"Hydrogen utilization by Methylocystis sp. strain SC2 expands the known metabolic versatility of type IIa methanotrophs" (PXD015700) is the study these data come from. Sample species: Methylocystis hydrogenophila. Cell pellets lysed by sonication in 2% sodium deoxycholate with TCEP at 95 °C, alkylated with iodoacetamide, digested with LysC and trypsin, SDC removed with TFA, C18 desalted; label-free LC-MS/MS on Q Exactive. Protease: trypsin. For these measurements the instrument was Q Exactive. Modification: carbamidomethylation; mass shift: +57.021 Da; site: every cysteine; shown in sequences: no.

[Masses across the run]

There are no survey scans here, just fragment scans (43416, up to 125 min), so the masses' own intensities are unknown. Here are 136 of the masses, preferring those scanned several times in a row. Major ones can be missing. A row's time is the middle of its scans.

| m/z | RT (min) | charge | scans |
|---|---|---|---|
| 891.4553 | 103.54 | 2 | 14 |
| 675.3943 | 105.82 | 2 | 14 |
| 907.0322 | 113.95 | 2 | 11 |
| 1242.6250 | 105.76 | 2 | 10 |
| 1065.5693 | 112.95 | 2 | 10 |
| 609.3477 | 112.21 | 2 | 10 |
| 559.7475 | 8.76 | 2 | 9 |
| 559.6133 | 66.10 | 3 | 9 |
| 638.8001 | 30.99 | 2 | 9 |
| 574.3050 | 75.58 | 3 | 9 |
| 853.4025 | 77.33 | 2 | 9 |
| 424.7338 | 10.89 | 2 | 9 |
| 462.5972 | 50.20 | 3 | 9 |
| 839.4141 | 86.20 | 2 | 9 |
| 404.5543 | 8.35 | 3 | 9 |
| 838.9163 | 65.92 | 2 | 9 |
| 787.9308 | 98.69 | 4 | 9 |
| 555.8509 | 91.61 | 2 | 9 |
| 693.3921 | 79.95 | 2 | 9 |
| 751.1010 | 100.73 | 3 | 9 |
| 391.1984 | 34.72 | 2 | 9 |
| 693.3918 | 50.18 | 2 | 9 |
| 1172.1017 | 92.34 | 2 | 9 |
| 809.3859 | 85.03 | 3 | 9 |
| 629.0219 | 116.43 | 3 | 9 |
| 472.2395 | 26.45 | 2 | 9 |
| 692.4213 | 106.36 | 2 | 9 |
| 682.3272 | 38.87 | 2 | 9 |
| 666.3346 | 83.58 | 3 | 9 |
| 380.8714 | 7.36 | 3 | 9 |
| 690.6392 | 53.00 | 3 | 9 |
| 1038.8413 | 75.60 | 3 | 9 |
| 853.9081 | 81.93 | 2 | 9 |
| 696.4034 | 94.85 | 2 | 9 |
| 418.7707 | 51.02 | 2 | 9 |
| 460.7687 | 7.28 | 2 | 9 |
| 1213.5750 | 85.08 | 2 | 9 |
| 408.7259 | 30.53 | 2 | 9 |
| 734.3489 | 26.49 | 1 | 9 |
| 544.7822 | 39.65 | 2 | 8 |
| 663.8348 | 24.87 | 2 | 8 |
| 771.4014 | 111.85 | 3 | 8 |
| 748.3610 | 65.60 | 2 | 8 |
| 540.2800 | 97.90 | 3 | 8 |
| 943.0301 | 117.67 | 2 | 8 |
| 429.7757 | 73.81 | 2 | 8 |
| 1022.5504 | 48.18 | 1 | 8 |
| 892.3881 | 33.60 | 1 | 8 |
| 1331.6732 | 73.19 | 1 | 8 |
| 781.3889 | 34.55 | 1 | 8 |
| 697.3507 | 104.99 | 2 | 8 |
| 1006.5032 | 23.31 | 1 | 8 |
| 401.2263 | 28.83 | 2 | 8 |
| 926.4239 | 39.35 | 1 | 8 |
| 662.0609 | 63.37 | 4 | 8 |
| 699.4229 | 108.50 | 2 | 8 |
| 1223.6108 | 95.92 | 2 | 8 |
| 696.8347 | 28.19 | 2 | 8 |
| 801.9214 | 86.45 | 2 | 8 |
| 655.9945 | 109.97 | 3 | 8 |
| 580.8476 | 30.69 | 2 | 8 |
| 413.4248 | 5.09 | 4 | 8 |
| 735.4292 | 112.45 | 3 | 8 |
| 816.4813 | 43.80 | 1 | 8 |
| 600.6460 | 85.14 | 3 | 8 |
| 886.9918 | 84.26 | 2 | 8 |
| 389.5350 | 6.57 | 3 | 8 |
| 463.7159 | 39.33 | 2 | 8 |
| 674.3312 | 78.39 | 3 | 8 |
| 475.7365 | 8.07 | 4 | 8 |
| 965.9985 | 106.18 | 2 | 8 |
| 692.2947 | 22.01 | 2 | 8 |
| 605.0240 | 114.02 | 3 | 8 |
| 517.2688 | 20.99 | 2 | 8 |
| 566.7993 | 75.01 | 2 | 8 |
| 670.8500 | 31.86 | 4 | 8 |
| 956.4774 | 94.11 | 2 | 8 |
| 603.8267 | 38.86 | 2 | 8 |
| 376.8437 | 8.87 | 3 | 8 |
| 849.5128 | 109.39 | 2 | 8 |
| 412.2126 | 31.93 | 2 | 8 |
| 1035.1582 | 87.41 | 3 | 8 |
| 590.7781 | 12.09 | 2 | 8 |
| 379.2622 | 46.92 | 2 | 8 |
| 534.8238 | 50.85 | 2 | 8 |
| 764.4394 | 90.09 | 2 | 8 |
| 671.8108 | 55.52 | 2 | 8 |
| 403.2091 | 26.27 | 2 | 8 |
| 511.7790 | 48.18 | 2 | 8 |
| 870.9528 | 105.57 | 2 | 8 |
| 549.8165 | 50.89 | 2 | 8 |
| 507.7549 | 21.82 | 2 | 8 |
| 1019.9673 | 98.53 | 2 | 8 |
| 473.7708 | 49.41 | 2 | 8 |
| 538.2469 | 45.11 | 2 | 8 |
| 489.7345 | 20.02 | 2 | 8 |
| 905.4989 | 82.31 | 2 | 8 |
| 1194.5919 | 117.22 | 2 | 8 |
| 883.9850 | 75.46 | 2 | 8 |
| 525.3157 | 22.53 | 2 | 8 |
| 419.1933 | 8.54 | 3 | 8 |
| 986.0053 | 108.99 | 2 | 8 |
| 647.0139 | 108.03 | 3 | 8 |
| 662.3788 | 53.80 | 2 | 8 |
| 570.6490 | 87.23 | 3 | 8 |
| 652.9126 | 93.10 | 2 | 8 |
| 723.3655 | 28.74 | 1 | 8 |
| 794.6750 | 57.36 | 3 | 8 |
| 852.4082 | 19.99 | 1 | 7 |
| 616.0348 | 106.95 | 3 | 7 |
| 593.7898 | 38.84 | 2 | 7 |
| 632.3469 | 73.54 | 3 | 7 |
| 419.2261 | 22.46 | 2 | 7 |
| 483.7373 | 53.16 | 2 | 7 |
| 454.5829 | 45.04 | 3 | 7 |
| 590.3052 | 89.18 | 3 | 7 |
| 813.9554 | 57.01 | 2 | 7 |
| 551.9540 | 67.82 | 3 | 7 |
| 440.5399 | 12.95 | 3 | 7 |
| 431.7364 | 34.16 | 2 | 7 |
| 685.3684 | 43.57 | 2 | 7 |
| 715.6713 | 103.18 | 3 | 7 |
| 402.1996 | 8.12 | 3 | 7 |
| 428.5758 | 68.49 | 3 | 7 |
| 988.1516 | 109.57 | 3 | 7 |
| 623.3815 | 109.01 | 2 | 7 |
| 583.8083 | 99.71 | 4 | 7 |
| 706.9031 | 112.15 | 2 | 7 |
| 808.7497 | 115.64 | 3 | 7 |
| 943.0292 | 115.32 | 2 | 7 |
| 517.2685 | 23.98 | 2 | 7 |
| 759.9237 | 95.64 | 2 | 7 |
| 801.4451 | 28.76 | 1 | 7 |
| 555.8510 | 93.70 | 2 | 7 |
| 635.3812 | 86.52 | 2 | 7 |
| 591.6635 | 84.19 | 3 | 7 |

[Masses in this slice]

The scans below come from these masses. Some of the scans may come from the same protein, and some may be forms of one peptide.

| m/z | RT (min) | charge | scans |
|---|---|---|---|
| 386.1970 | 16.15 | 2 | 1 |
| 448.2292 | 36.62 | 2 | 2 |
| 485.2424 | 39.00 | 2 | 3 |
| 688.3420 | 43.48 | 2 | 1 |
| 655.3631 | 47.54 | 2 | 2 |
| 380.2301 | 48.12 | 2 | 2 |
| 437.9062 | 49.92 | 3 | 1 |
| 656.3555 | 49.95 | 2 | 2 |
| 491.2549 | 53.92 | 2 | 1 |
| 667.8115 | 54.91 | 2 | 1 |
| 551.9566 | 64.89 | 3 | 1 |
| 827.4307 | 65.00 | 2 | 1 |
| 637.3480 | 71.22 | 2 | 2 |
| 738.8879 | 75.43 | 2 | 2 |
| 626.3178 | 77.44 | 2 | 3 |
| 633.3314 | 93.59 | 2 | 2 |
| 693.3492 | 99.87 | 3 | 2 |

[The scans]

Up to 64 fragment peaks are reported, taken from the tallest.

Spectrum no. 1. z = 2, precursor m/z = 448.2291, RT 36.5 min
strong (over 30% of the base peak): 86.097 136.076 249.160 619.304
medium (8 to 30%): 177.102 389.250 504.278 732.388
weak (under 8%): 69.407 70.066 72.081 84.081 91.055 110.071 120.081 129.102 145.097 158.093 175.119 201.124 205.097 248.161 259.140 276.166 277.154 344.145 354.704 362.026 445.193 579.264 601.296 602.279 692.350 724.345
Proposed sequence: YIDDLTR
Posterior probability: 0.99
From: Phosphomannomutase/phosphoglucomutase (EHO51_05065, A0A3G8M3C4, Methylocystis rosea)
Matched peaks: y1 (175.119) | y2 (276.166) | y3 (389.250) | y4 (504.278) | y5 (619.304) | y6 (732.388) | b2 (277.154) | y1-NH3 (158.093) | y5-H2O (601.296) | b5-H2O (602.279) | a2 (249.160) | int. IDD (344.145) | int. DDLT (445.193) | imm. L/I (86.097) | imm. Y (136.076)

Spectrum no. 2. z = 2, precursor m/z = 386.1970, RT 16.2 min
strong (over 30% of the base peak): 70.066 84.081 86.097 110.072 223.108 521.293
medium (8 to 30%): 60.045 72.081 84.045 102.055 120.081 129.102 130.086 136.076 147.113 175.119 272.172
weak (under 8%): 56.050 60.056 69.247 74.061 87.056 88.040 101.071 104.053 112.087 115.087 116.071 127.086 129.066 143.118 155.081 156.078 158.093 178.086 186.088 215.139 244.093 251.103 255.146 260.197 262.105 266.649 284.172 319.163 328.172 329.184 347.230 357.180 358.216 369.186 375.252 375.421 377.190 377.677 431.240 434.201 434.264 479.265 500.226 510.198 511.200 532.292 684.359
Proposed sequence: SYSSSIK
Posterior probability: 0.99
From: Phosphomannomutase/phosphoglucomutase (EHO51_05065, A0A3G8M3C4, Methylocystis rosea)
Matched peaks: y1 (147.113) | y2 (260.197) | y3 (347.230) | y4 (434.264) | y5 (521.293) | y6 (684.359) | b2 (251.103) | y1-H2O (129.102) | y1-NH3 (130.086) | a1 (60.045) | a2 (223.108) | parent-H2O++ (377.190) | int. SSS-H2O (244.093) | int. SSS (262.105) | imm. K-NH3 (84.081) | imm. L/I (86.097) | imm. Y (136.076)

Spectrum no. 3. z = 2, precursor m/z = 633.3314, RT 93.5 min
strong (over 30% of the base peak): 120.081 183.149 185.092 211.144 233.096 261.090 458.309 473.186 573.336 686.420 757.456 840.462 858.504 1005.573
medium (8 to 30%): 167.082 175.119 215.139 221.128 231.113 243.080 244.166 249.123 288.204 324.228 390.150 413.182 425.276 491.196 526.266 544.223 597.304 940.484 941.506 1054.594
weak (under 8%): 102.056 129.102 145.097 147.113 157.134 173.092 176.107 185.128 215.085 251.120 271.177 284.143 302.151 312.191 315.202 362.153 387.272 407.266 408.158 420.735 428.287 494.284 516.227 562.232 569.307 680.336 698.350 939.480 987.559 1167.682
Proposed sequence: no confident match

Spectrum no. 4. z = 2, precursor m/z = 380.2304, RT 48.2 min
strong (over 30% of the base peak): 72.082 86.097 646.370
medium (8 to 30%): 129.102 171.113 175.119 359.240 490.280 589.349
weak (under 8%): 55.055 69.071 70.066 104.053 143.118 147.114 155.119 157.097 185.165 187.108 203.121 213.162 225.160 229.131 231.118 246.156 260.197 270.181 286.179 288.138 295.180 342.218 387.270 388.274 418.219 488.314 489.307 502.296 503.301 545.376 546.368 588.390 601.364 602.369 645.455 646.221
Proposed sequence: IGVMLAR
Posterior probability: 0.99
From: Phosphomannomutase/phosphoglucomutase (EHO51_05065, A0A3G8M3C4, Methylocystis rosea)
Matched peaks: y1 (175.119) | y2 (246.156) | y3 (359.240) | y4 (490.280) | y5 (589.349) | y5++ (295.180) | y6 (646.370) | b2 (171.113) | b3 (270.181) | y2-NH3 (229.131) | a2 (143.118) | int. GV-CO (129.102) | int. GV (157.097) | int. VM-CO (203.121) | int. VM (231.118) | int. GVM (288.138) | imm. V (72.082) | imm. L/I (86.097) | imm. M (104.053)

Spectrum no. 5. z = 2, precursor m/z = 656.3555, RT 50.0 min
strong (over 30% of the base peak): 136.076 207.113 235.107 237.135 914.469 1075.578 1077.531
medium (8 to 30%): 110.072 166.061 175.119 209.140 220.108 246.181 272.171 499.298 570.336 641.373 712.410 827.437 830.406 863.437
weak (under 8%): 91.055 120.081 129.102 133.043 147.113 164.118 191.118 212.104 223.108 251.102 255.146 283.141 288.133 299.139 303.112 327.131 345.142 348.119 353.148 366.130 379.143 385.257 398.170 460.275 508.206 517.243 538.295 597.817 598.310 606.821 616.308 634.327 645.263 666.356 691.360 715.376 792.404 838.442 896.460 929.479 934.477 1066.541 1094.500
Proposed sequence: VHPNASFVVDVK
Posterior probability: 0.90
From: Phosphomannomutase/phosphoglucomutase (EHO51_05065, A0A3G8M3C4, Methylocystis rosea)
Matched peaks: y1 (147.113) | y2 (246.181) | y4 (460.275) | y10 (1075.578) | y10++ (538.295) | y11++ (606.821) | b2 (237.135) | b10 (1066.541) | y1-H2O (129.102) | y11-H2O++ (597.817) | y11-NH3++ (598.310) | b9-NH3 (934.477) | a2 (209.140) | int. PNA (283.141) | int. PNASF (517.243) | int. PNASFV (616.308) | imm. H (110.072) | imm. F (120.081)

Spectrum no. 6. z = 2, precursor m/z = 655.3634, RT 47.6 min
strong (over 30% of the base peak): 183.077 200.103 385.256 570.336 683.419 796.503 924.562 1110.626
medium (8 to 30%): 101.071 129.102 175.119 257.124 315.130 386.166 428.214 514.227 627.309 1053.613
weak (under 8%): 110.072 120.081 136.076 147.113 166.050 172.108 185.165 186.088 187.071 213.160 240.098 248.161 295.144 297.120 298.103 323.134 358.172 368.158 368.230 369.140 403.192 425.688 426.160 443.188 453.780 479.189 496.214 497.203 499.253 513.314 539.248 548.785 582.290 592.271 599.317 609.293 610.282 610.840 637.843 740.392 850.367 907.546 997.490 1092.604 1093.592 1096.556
Proposed sequence: AQGEQIIGQPIR
Posterior probability: 0.99
From: Phosphomannomutase/phosphoglucomutase (EHO51_05065, A0A3G8M3C4, Methylocystis rosea)
Matched peaks: y1 (175.119) | y3 (385.256) | y4 (513.314) | y5 (570.336) | y6 (683.419) | y7 (796.503) | y8 (924.562) | y9 (1053.613) | y10 (1110.626) | b2 (200.103) | b3 (257.124) | b4 (386.166) | b5 (514.227) | b6 (627.309) | b7 (740.392) | y3-NH3 (368.230) | y10-NH3 (1093.592) | y11-H2O++ (610.840) | b2-NH3 (183.077) | b3-NH3 (240.098) | b4-H2O (368.158) | b4-NH3 (369.140) | b5-H2O (496.214) | b5-NH3 (497.203) | b6-H2O (609.293) | b6-NH3 (610.282) | a2 (172.108) | a4 (358.172) | a6 (599.317) | int. QG (186.088) | int. GE (187.071) | int. QGE-H2O (297.120) | int. QGE (315.130) | int. GEQI (428.214) | int. QGEQ (443.188) | imm. Q (101.071)

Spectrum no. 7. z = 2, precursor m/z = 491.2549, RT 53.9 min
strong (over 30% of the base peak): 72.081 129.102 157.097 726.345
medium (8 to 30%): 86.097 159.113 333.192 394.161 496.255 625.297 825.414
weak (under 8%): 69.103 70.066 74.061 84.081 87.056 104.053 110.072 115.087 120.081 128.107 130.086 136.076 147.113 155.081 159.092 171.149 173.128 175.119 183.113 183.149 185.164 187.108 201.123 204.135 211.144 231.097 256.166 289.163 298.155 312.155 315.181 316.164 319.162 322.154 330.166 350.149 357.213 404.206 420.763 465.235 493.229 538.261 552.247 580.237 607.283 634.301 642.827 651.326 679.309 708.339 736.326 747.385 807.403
Proposed sequence: GVVTEYWK
Posterior probability: 0.99
From: Phosphomannomutase/phosphoglucomutase (EHO51_05065, A0A3G8M3C4, Methylocystis rosea)
Matched peaks: y1 (147.113) | y2 (333.192) | y3 (496.255) | y4 (625.297) | y5 (726.345) | y6 (825.414) | b2 (157.097) | b3 (256.166) | b4 (357.213) | y1-NH3 (130.086) | y2-H2O (315.181) | y2-NH3 (316.164) | y4-H2O (607.283) | y5-H2O (708.339) | y6-H2O (807.403) | y6-H2O++ (404.206) | a2 (129.102) | int. VT-CO (173.128) | int. VT-H2O (183.113) | int. VT (201.123) | int. TE (231.097) | int. VTE-H2O (312.155) | int. YW-CO (322.154) | int. VTE (330.166) | int. YW (350.149) | int. TEY (394.161) | int. VTEY (493.229) | int. TEYW (580.237) | imm. V (72.081) | imm. T (74.061) | imm. K-NH3 (84.081) | imm. Y (136.076) | imm. W (159.092)

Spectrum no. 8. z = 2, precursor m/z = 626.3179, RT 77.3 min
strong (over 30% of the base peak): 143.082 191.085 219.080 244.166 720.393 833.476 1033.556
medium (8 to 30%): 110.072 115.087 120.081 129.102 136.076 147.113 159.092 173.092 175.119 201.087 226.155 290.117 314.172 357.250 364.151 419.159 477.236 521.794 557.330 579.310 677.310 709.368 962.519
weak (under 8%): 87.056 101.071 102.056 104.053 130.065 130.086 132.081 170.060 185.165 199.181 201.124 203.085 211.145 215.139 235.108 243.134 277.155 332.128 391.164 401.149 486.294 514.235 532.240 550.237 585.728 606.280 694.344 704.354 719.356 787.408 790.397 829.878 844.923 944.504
Proposed sequence: SMAELYAELPK
Posterior probability: 0.99
From: Phosphomannomutase/phosphoglucomutase (EHO51_05065, A0A3G8M3C4, Methylocystis rosea)
Matched peaks: y1 (147.113) | y2 (244.166) | y3 (357.250) | y4 (486.294) | y5 (557.330) | y6 (720.393) | y7 (833.476) | y8 (962.519) | y9 (1033.556) | b2 (219.080) | b3 (290.117) | b4 (419.159) | b5 (532.240) | y1-H2O (129.102) | y1-NH3 (130.086) | y2-H2O (226.155) | y8-H2O (944.504) | b4-H2O (401.149) | b5-H2O (514.235) | a2 (191.085) | a4 (391.164) | int. AE-CO (173.092) | int. AE (201.087) | int. MA (203.085) | int. LP (211.145) | int. EL-CO (215.139) | int. YA (235.108) | int. EL (243.134) | int. LY (277.155) | int. AEL (314.172) | int. MAE (332.128) | int. YAE (364.151) | int. AELY (477.236) | imm. E (102.056) | imm. M (104.053) | imm. Y (136.076)

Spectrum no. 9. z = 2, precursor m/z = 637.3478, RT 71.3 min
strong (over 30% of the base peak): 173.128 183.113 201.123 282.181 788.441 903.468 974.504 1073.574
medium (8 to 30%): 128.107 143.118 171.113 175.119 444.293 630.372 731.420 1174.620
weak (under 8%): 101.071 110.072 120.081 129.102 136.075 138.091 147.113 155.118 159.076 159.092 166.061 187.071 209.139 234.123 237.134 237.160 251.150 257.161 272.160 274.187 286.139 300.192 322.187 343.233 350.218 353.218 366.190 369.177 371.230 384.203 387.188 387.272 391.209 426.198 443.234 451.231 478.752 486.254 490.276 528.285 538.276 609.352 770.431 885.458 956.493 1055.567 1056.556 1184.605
Proposed sequence: VTVADGTWGLVR
Posterior probability: 0.99
From: Phosphomannomutase/phosphoglucomutase (EHO51_05065, A0A3G8M3C4, Methylocystis rosea)
Matched peaks: y1 (175.119) | y2 (274.187) | y3 (387.272) | y4 (444.293) | y5 (630.372) | y6 (731.420) | y7 (788.441) | y8 (903.468) | y9 (974.504) | y10 (1073.574) | y11 (1174.620) | b2 (201.123) | b3 (300.192) | b4 (371.230) | b5 (486.254) | y2-NH3 (257.161) | y7-H2O (770.431) | y8-H2O (885.458) | y8-H2O++ (443.234) | y9-H2O (956.493) | y9-H2O++ (478.752) | y10-H2O (1055.567) | y10-NH3 (1056.556) | y10-H2O++ (528.285) | b2-H2O (183.113) | b3-H2O (282.181) | b4-H2O (353.218) | a2 (173.128) | a4 (343.233) | int. VA-CO (143.118) | int. GT (159.076) | int. VA (171.113) | int. AD (187.071) | int. TVA (272.160) | int. VAD (286.139) | int. TVAD (387.188) | imm. W (159.092)

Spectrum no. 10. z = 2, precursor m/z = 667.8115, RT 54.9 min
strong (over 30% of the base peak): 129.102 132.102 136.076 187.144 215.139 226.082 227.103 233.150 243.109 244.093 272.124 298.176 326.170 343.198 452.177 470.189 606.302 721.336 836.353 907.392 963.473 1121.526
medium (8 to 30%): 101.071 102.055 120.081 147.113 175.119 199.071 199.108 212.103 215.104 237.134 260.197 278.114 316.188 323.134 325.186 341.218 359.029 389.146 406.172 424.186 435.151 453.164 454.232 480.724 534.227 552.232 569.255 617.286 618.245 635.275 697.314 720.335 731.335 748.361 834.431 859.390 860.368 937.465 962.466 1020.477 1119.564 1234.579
Proposed sequence: ENPEVGAYNQTI
Posterior probability: 0.90
From: Phosphomannomutase/phosphoglucomutase (EHO51_05065, A0A3G8M3C4, Methylocystis rosea)
Matched peaks: y1 (132.102) | y2 (233.150) | b2 (244.093) | b4 (470.189) | b5 (569.255) | b7 (697.314) | b8 (860.368) | y2-H2O (215.139) | y3-H2O (343.198) | y7-H2O (748.361) | b2-H2O (226.082) | b3-H2O (323.134) | b4-H2O (452.177) | b4-NH3 (453.164) | b5-NH3 (552.232) | a1 (102.055) | int. PEV (326.170) | int. YNQ (406.172) | int. PEVGA (454.232) | imm. Q (101.071) | imm. Y (136.076)

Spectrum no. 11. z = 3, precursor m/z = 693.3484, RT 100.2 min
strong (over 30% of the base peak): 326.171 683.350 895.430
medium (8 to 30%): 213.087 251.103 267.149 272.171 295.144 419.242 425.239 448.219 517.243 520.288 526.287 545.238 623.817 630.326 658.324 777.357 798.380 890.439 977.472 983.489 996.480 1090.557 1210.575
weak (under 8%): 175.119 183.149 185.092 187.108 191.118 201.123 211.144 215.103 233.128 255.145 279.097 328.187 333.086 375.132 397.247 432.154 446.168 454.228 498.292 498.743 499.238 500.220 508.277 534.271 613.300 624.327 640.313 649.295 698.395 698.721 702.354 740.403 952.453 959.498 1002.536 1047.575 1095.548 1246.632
Proposed sequence: unknown

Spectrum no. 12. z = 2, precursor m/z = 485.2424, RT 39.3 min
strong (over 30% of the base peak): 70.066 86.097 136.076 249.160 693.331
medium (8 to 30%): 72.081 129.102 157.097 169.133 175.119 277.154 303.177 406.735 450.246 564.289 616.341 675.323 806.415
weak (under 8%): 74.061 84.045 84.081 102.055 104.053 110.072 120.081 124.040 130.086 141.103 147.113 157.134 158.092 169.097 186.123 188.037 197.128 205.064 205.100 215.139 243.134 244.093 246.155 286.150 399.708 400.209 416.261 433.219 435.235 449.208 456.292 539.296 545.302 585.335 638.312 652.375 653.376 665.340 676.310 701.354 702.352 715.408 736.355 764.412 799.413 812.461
Proposed sequence: YIENFGAR
Posterior probability: 0.99
From: Phosphomannomutase/phosphoglucomutase (EHO51_05065, A0A3G8M3C4, Methylocystis rosea)
Matched peaks: y1 (175.119) | y2 (246.155) | y3 (303.177) | y4 (450.246) | y5 (564.289) | y6 (693.331) | y7 (806.415) | b2 (277.154) | y1-NH3 (158.092) | y3-NH3 (286.150) | y4-NH3 (433.219) | y6-H2O (675.323) | y6-NH3 (676.310) | a2 (249.160) | int. IE-CO (215.139) | int. IE (243.134) | int. EN (244.093) | imm. E-H2O (84.045) | imm. L/I (86.097) | imm. E (102.055) | imm. F (120.081) | imm. Y (136.076)

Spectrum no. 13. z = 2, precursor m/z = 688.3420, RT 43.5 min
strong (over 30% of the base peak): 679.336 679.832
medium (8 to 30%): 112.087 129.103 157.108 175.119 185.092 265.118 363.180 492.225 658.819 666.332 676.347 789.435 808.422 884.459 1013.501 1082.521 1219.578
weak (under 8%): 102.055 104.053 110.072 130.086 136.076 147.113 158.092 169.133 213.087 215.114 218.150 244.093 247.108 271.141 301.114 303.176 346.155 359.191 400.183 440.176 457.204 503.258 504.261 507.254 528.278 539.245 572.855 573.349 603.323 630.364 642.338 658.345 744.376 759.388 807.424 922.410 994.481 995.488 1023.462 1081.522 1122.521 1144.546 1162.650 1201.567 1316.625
Proposed sequence: RPVTFGPEEMGR
Posterior probability: 0.99
From: Phosphomannomutase/phosphoglucomutase (EHO51_05065, A0A3G8M3C4, Methylocystis rosea)
Matched peaks: y1 (175.119) | y3 (363.180) | y4 (492.225) | y8 (922.410) | y9 (1023.462) | y10 (1122.521) | y11 (1219.578) | b8 (884.459) | b9 (1013.501) | b9++ (507.254) | b10 (1144.546) | b11 (1201.567) | y1-H2O (157.108) | y1-NH3 (158.092) | y2-NH3 (215.114) | y3-NH3 (346.155) | b9-H2O (995.488) | parent-H2O++ (679.336) | parent-NH3++ (679.832) | imm. E (102.055) | imm. M (104.053) | imm. R-NH3 (112.087)

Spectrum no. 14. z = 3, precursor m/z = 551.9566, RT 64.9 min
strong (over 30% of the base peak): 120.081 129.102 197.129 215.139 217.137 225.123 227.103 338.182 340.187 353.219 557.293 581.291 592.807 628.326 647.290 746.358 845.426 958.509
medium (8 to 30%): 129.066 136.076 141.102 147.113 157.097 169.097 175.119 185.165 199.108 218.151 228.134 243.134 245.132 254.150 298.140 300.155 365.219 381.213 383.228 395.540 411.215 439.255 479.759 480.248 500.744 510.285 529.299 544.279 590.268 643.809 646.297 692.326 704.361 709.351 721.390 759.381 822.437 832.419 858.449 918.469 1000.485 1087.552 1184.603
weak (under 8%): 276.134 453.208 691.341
Proposed sequence: ELGVAPEIVVGHDYR
Posterior probability: 0.99
From: Phosphomannomutase/phosphoglucomutase (EHO51_05065, A0A3G8M3C4, Methylocystis rosea)
Matched peaks: y1 (175.119) | y2 (338.182) | y3 (453.208) | y4 (590.268) | y5 (647.290) | y6 (746.358) | y7 (845.426) | y8 (958.509) | y8++ (479.759) | y9 (1087.552) | y9++ (544.279) | y10 (1184.603) | y10++ (592.807) | y11++ (628.326) | b2 (243.134) | b3 (300.155) | b2-H2O (225.123) | b4-H2O (381.213) | a2 (215.139) | int. GV-CO (129.102) | int. AP-CO (141.102) | int. GV (157.097) | int. AP (169.097) | int. PE-CO (199.108) | int. PE (227.103) | int. GVA (228.134) | int. APE (298.140) | int. PEI (340.187) | int. PEIV (439.255) | imm. Y (136.076)

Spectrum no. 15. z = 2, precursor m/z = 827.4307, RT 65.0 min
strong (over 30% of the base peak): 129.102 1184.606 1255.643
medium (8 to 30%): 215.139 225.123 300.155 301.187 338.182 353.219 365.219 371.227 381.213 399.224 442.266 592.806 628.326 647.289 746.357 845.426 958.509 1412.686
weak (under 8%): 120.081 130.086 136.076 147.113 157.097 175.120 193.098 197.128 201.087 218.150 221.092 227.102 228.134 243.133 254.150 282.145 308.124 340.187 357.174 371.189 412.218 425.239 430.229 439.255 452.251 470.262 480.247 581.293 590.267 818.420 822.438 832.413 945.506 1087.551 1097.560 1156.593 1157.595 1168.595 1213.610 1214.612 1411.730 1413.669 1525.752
Same neutral mass as scan 14, in a different charge state and at about the same time. Shared peaks include scan 14's y5, y6, y7, y8, y9, y10, y10++ and y11++.
Proposed sequence: ELGVAPEIVVGHDYR
Posterior probability: 0.99
From: Phosphomannomutase/phosphoglucomutase (EHO51_05065, A0A3G8M3C4, Methylocystis rosea)
Matched peaks: y1 (175.120) | y2 (338.182) | y4 (590.267) | y5 (647.289) | y6 (746.357) | y7 (845.426) | y8 (958.509) | y9 (1087.551) | y10 (1184.606) | y10++ (592.806) | y11 (1255.643) | y11++ (628.326) | y13 (1411.730) | b2 (243.133) | b3 (300.155) | b4 (399.224) | b5 (470.262) | b2-H2O (225.123) | b3-H2O (282.145) | b4-H2O (381.213) | b5-H2O (452.251) | a2 (215.139) | a4 (371.227) | a5 (442.266) | int. GV-CO (129.102) | int. GV (157.097) | int. PE (227.102) | int. GVA (228.134) | int. PEI (340.187) | int. PEIV (439.255) | imm. Y (136.076)

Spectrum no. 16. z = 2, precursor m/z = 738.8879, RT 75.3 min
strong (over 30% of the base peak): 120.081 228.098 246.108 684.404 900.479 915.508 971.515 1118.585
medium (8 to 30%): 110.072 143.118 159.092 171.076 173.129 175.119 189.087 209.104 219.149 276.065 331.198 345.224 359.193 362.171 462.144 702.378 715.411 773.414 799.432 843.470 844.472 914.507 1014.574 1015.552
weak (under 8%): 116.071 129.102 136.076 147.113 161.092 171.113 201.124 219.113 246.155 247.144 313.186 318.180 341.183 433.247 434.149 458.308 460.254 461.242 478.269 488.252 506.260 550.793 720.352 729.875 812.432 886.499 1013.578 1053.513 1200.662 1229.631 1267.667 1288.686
Proposed sequence: STGLFATDPELVAR
Posterior probability: 0.99
From: Phosphomannomutase/phosphoglucomutase (EHO51_05065, A0A3G8M3C4, Methylocystis rosea)
Matched peaks: y1 (175.119) | y2 (246.155) | y3 (345.224) | y4 (458.308) | y6 (684.404) | y7 (799.432) | y8 (900.479) | y9 (971.515) | y10 (1118.585) | y12 (1288.686) | b2 (189.087) | b3 (246.108) | b4 (359.193) | b5 (506.260) | y10-H2O++ (550.793) | b2-H2O (171.076) | b3-H2O (228.098) | b4-H2O (341.183) | b5-H2O (488.252) | a2 (161.092) | a4 (331.198) | a5 (478.269) | int. GL-CO (143.118) | int. GL (171.113) | int. FA (219.113) | int. GLF (318.180) | int. LFAT (433.247) | imm. F (120.081)
Probably mixed in: CDWVAQGVVDAVR (2+), giving b2 (276.065) | y4 (460.254) | b3 (462.144) | y7 (715.411) | y8 (843.470) | y9 (914.507) | y10 (1013.578)

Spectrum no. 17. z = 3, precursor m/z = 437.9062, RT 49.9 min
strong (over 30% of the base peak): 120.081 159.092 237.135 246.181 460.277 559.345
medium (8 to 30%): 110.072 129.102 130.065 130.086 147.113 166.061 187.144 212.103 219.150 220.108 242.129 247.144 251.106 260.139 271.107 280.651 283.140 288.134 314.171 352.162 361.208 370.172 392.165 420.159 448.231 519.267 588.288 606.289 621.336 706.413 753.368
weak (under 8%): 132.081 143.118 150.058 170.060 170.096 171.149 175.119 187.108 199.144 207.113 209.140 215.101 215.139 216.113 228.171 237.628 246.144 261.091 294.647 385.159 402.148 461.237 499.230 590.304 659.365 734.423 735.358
The same neutral mass as scan 5, at another charge and at about the same time. The peaks in common include that scan's b2, y1, y2 and y4.
Proposed sequence: VHPNASFVVDVK
Posterior probability: 0.99
From: Phosphomannomutase/phosphoglucomutase (EHO51_05065, A0A3G8M3C4, Methylocystis rosea)
Matched peaks: y1 (147.113) | y2 (246.181) | y3 (361.208) | y4 (460.277) | y5 (559.345) | y6 (706.413) | b2 (237.135) | b4 (448.231) | b5 (519.267) | b5++ (260.139) | b7 (753.368) | y1-H2O (129.102) | y1-NH3 (130.086) | y2-H2O (228.171) | b6-H2O (588.288) | b6-H2O++ (294.647) | b7-H2O (735.358) | a2 (209.140) | int. VV-CO (171.149) | int. VD-CO (187.108) | int. VV (199.144) | int. PN (212.103) | int. VD (215.101) | int. FV-CO (219.150) | int. FV (247.144) | int. PNA (283.140) | int. VVD (314.171) | int. PNAS (370.172) | int. FVVD (461.237) | imm. H (110.072) | imm. F (120.081)

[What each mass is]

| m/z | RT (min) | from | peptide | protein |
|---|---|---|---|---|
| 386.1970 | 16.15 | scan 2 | SYSSSIK | Phosphomannomutase/phosphoglucomutase (A0A3G8M3C4) |
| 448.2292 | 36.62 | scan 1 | YIDDLTR | Phosphomannomutase/phosphoglucomutase (A0A3G8M3C4) |
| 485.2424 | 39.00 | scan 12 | YIENFGAR | Phosphomannomutase/phosphoglucomutase (A0A3G8M3C4) |
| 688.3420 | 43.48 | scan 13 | RPVTFGPEEMGR | Phosphomannomutase/phosphoglucomutase (A0A3G8M3C4) |
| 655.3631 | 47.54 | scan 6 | AQGEQIIGQPIR | Phosphomannomutase/phosphoglucomutase (A0A3G8M3C4) |
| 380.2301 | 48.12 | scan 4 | IGVMLAR | Phosphomannomutase/phosphoglucomutase (A0A3G8M3C4) |
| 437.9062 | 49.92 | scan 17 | VHPNASFVVDVK | Phosphomannomutase/phosphoglucomutase (A0A3G8M3C4) |
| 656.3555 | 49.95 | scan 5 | VHPNASFVVDVK | Phosphomannomutase/phosphoglucomutase (A0A3G8M3C4) |
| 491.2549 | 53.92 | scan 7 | GVVTEYWK | Phosphomannomutase/phosphoglucomutase (A0A3G8M3C4) |
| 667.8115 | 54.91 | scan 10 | ENPEVGAYNQTI | Phosphomannomutase/phosphoglucomutase (A0A3G8M3C4) |
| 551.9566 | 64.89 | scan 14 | ELGVAPEIVVGHDYR | Phosphomannomutase/phosphoglucomutase (A0A3G8M3C4) |
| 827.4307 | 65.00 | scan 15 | ELGVAPEIVVGHDYR | Phosphomannomutase/phosphoglucomutase (A0A3G8M3C4) |
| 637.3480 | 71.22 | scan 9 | VTVADGTWGLVR | Phosphomannomutase/phosphoglucomutase (A0A3G8M3C4) |
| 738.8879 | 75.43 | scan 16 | STGLFATDPELVAR | Phosphomannomutase/phosphoglucomutase (A0A3G8M3C4) |
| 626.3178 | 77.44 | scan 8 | SMAELYAELPK | Phosphomannomutase/phosphoglucomutase (A0A3G8M3C4) |
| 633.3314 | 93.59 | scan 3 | unlabelled | - |
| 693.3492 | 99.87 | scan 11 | unlabelled | - |

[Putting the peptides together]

- Scans 1, 2, 4, 5, 6, 7, 8, 9, 10, 12, 13, 14, 15, 16 and 17: 13 peptides of Phosphomannomutase/phosphoglucomutase (EHO51_05065, A0A3G8M3C4, Methylocystis rosea). These scans cover residues 58-79, 137-148, 168-182, 280-286, 291-324, 380-390, 422-433, 443-454 and 488-499 of its 499 residues.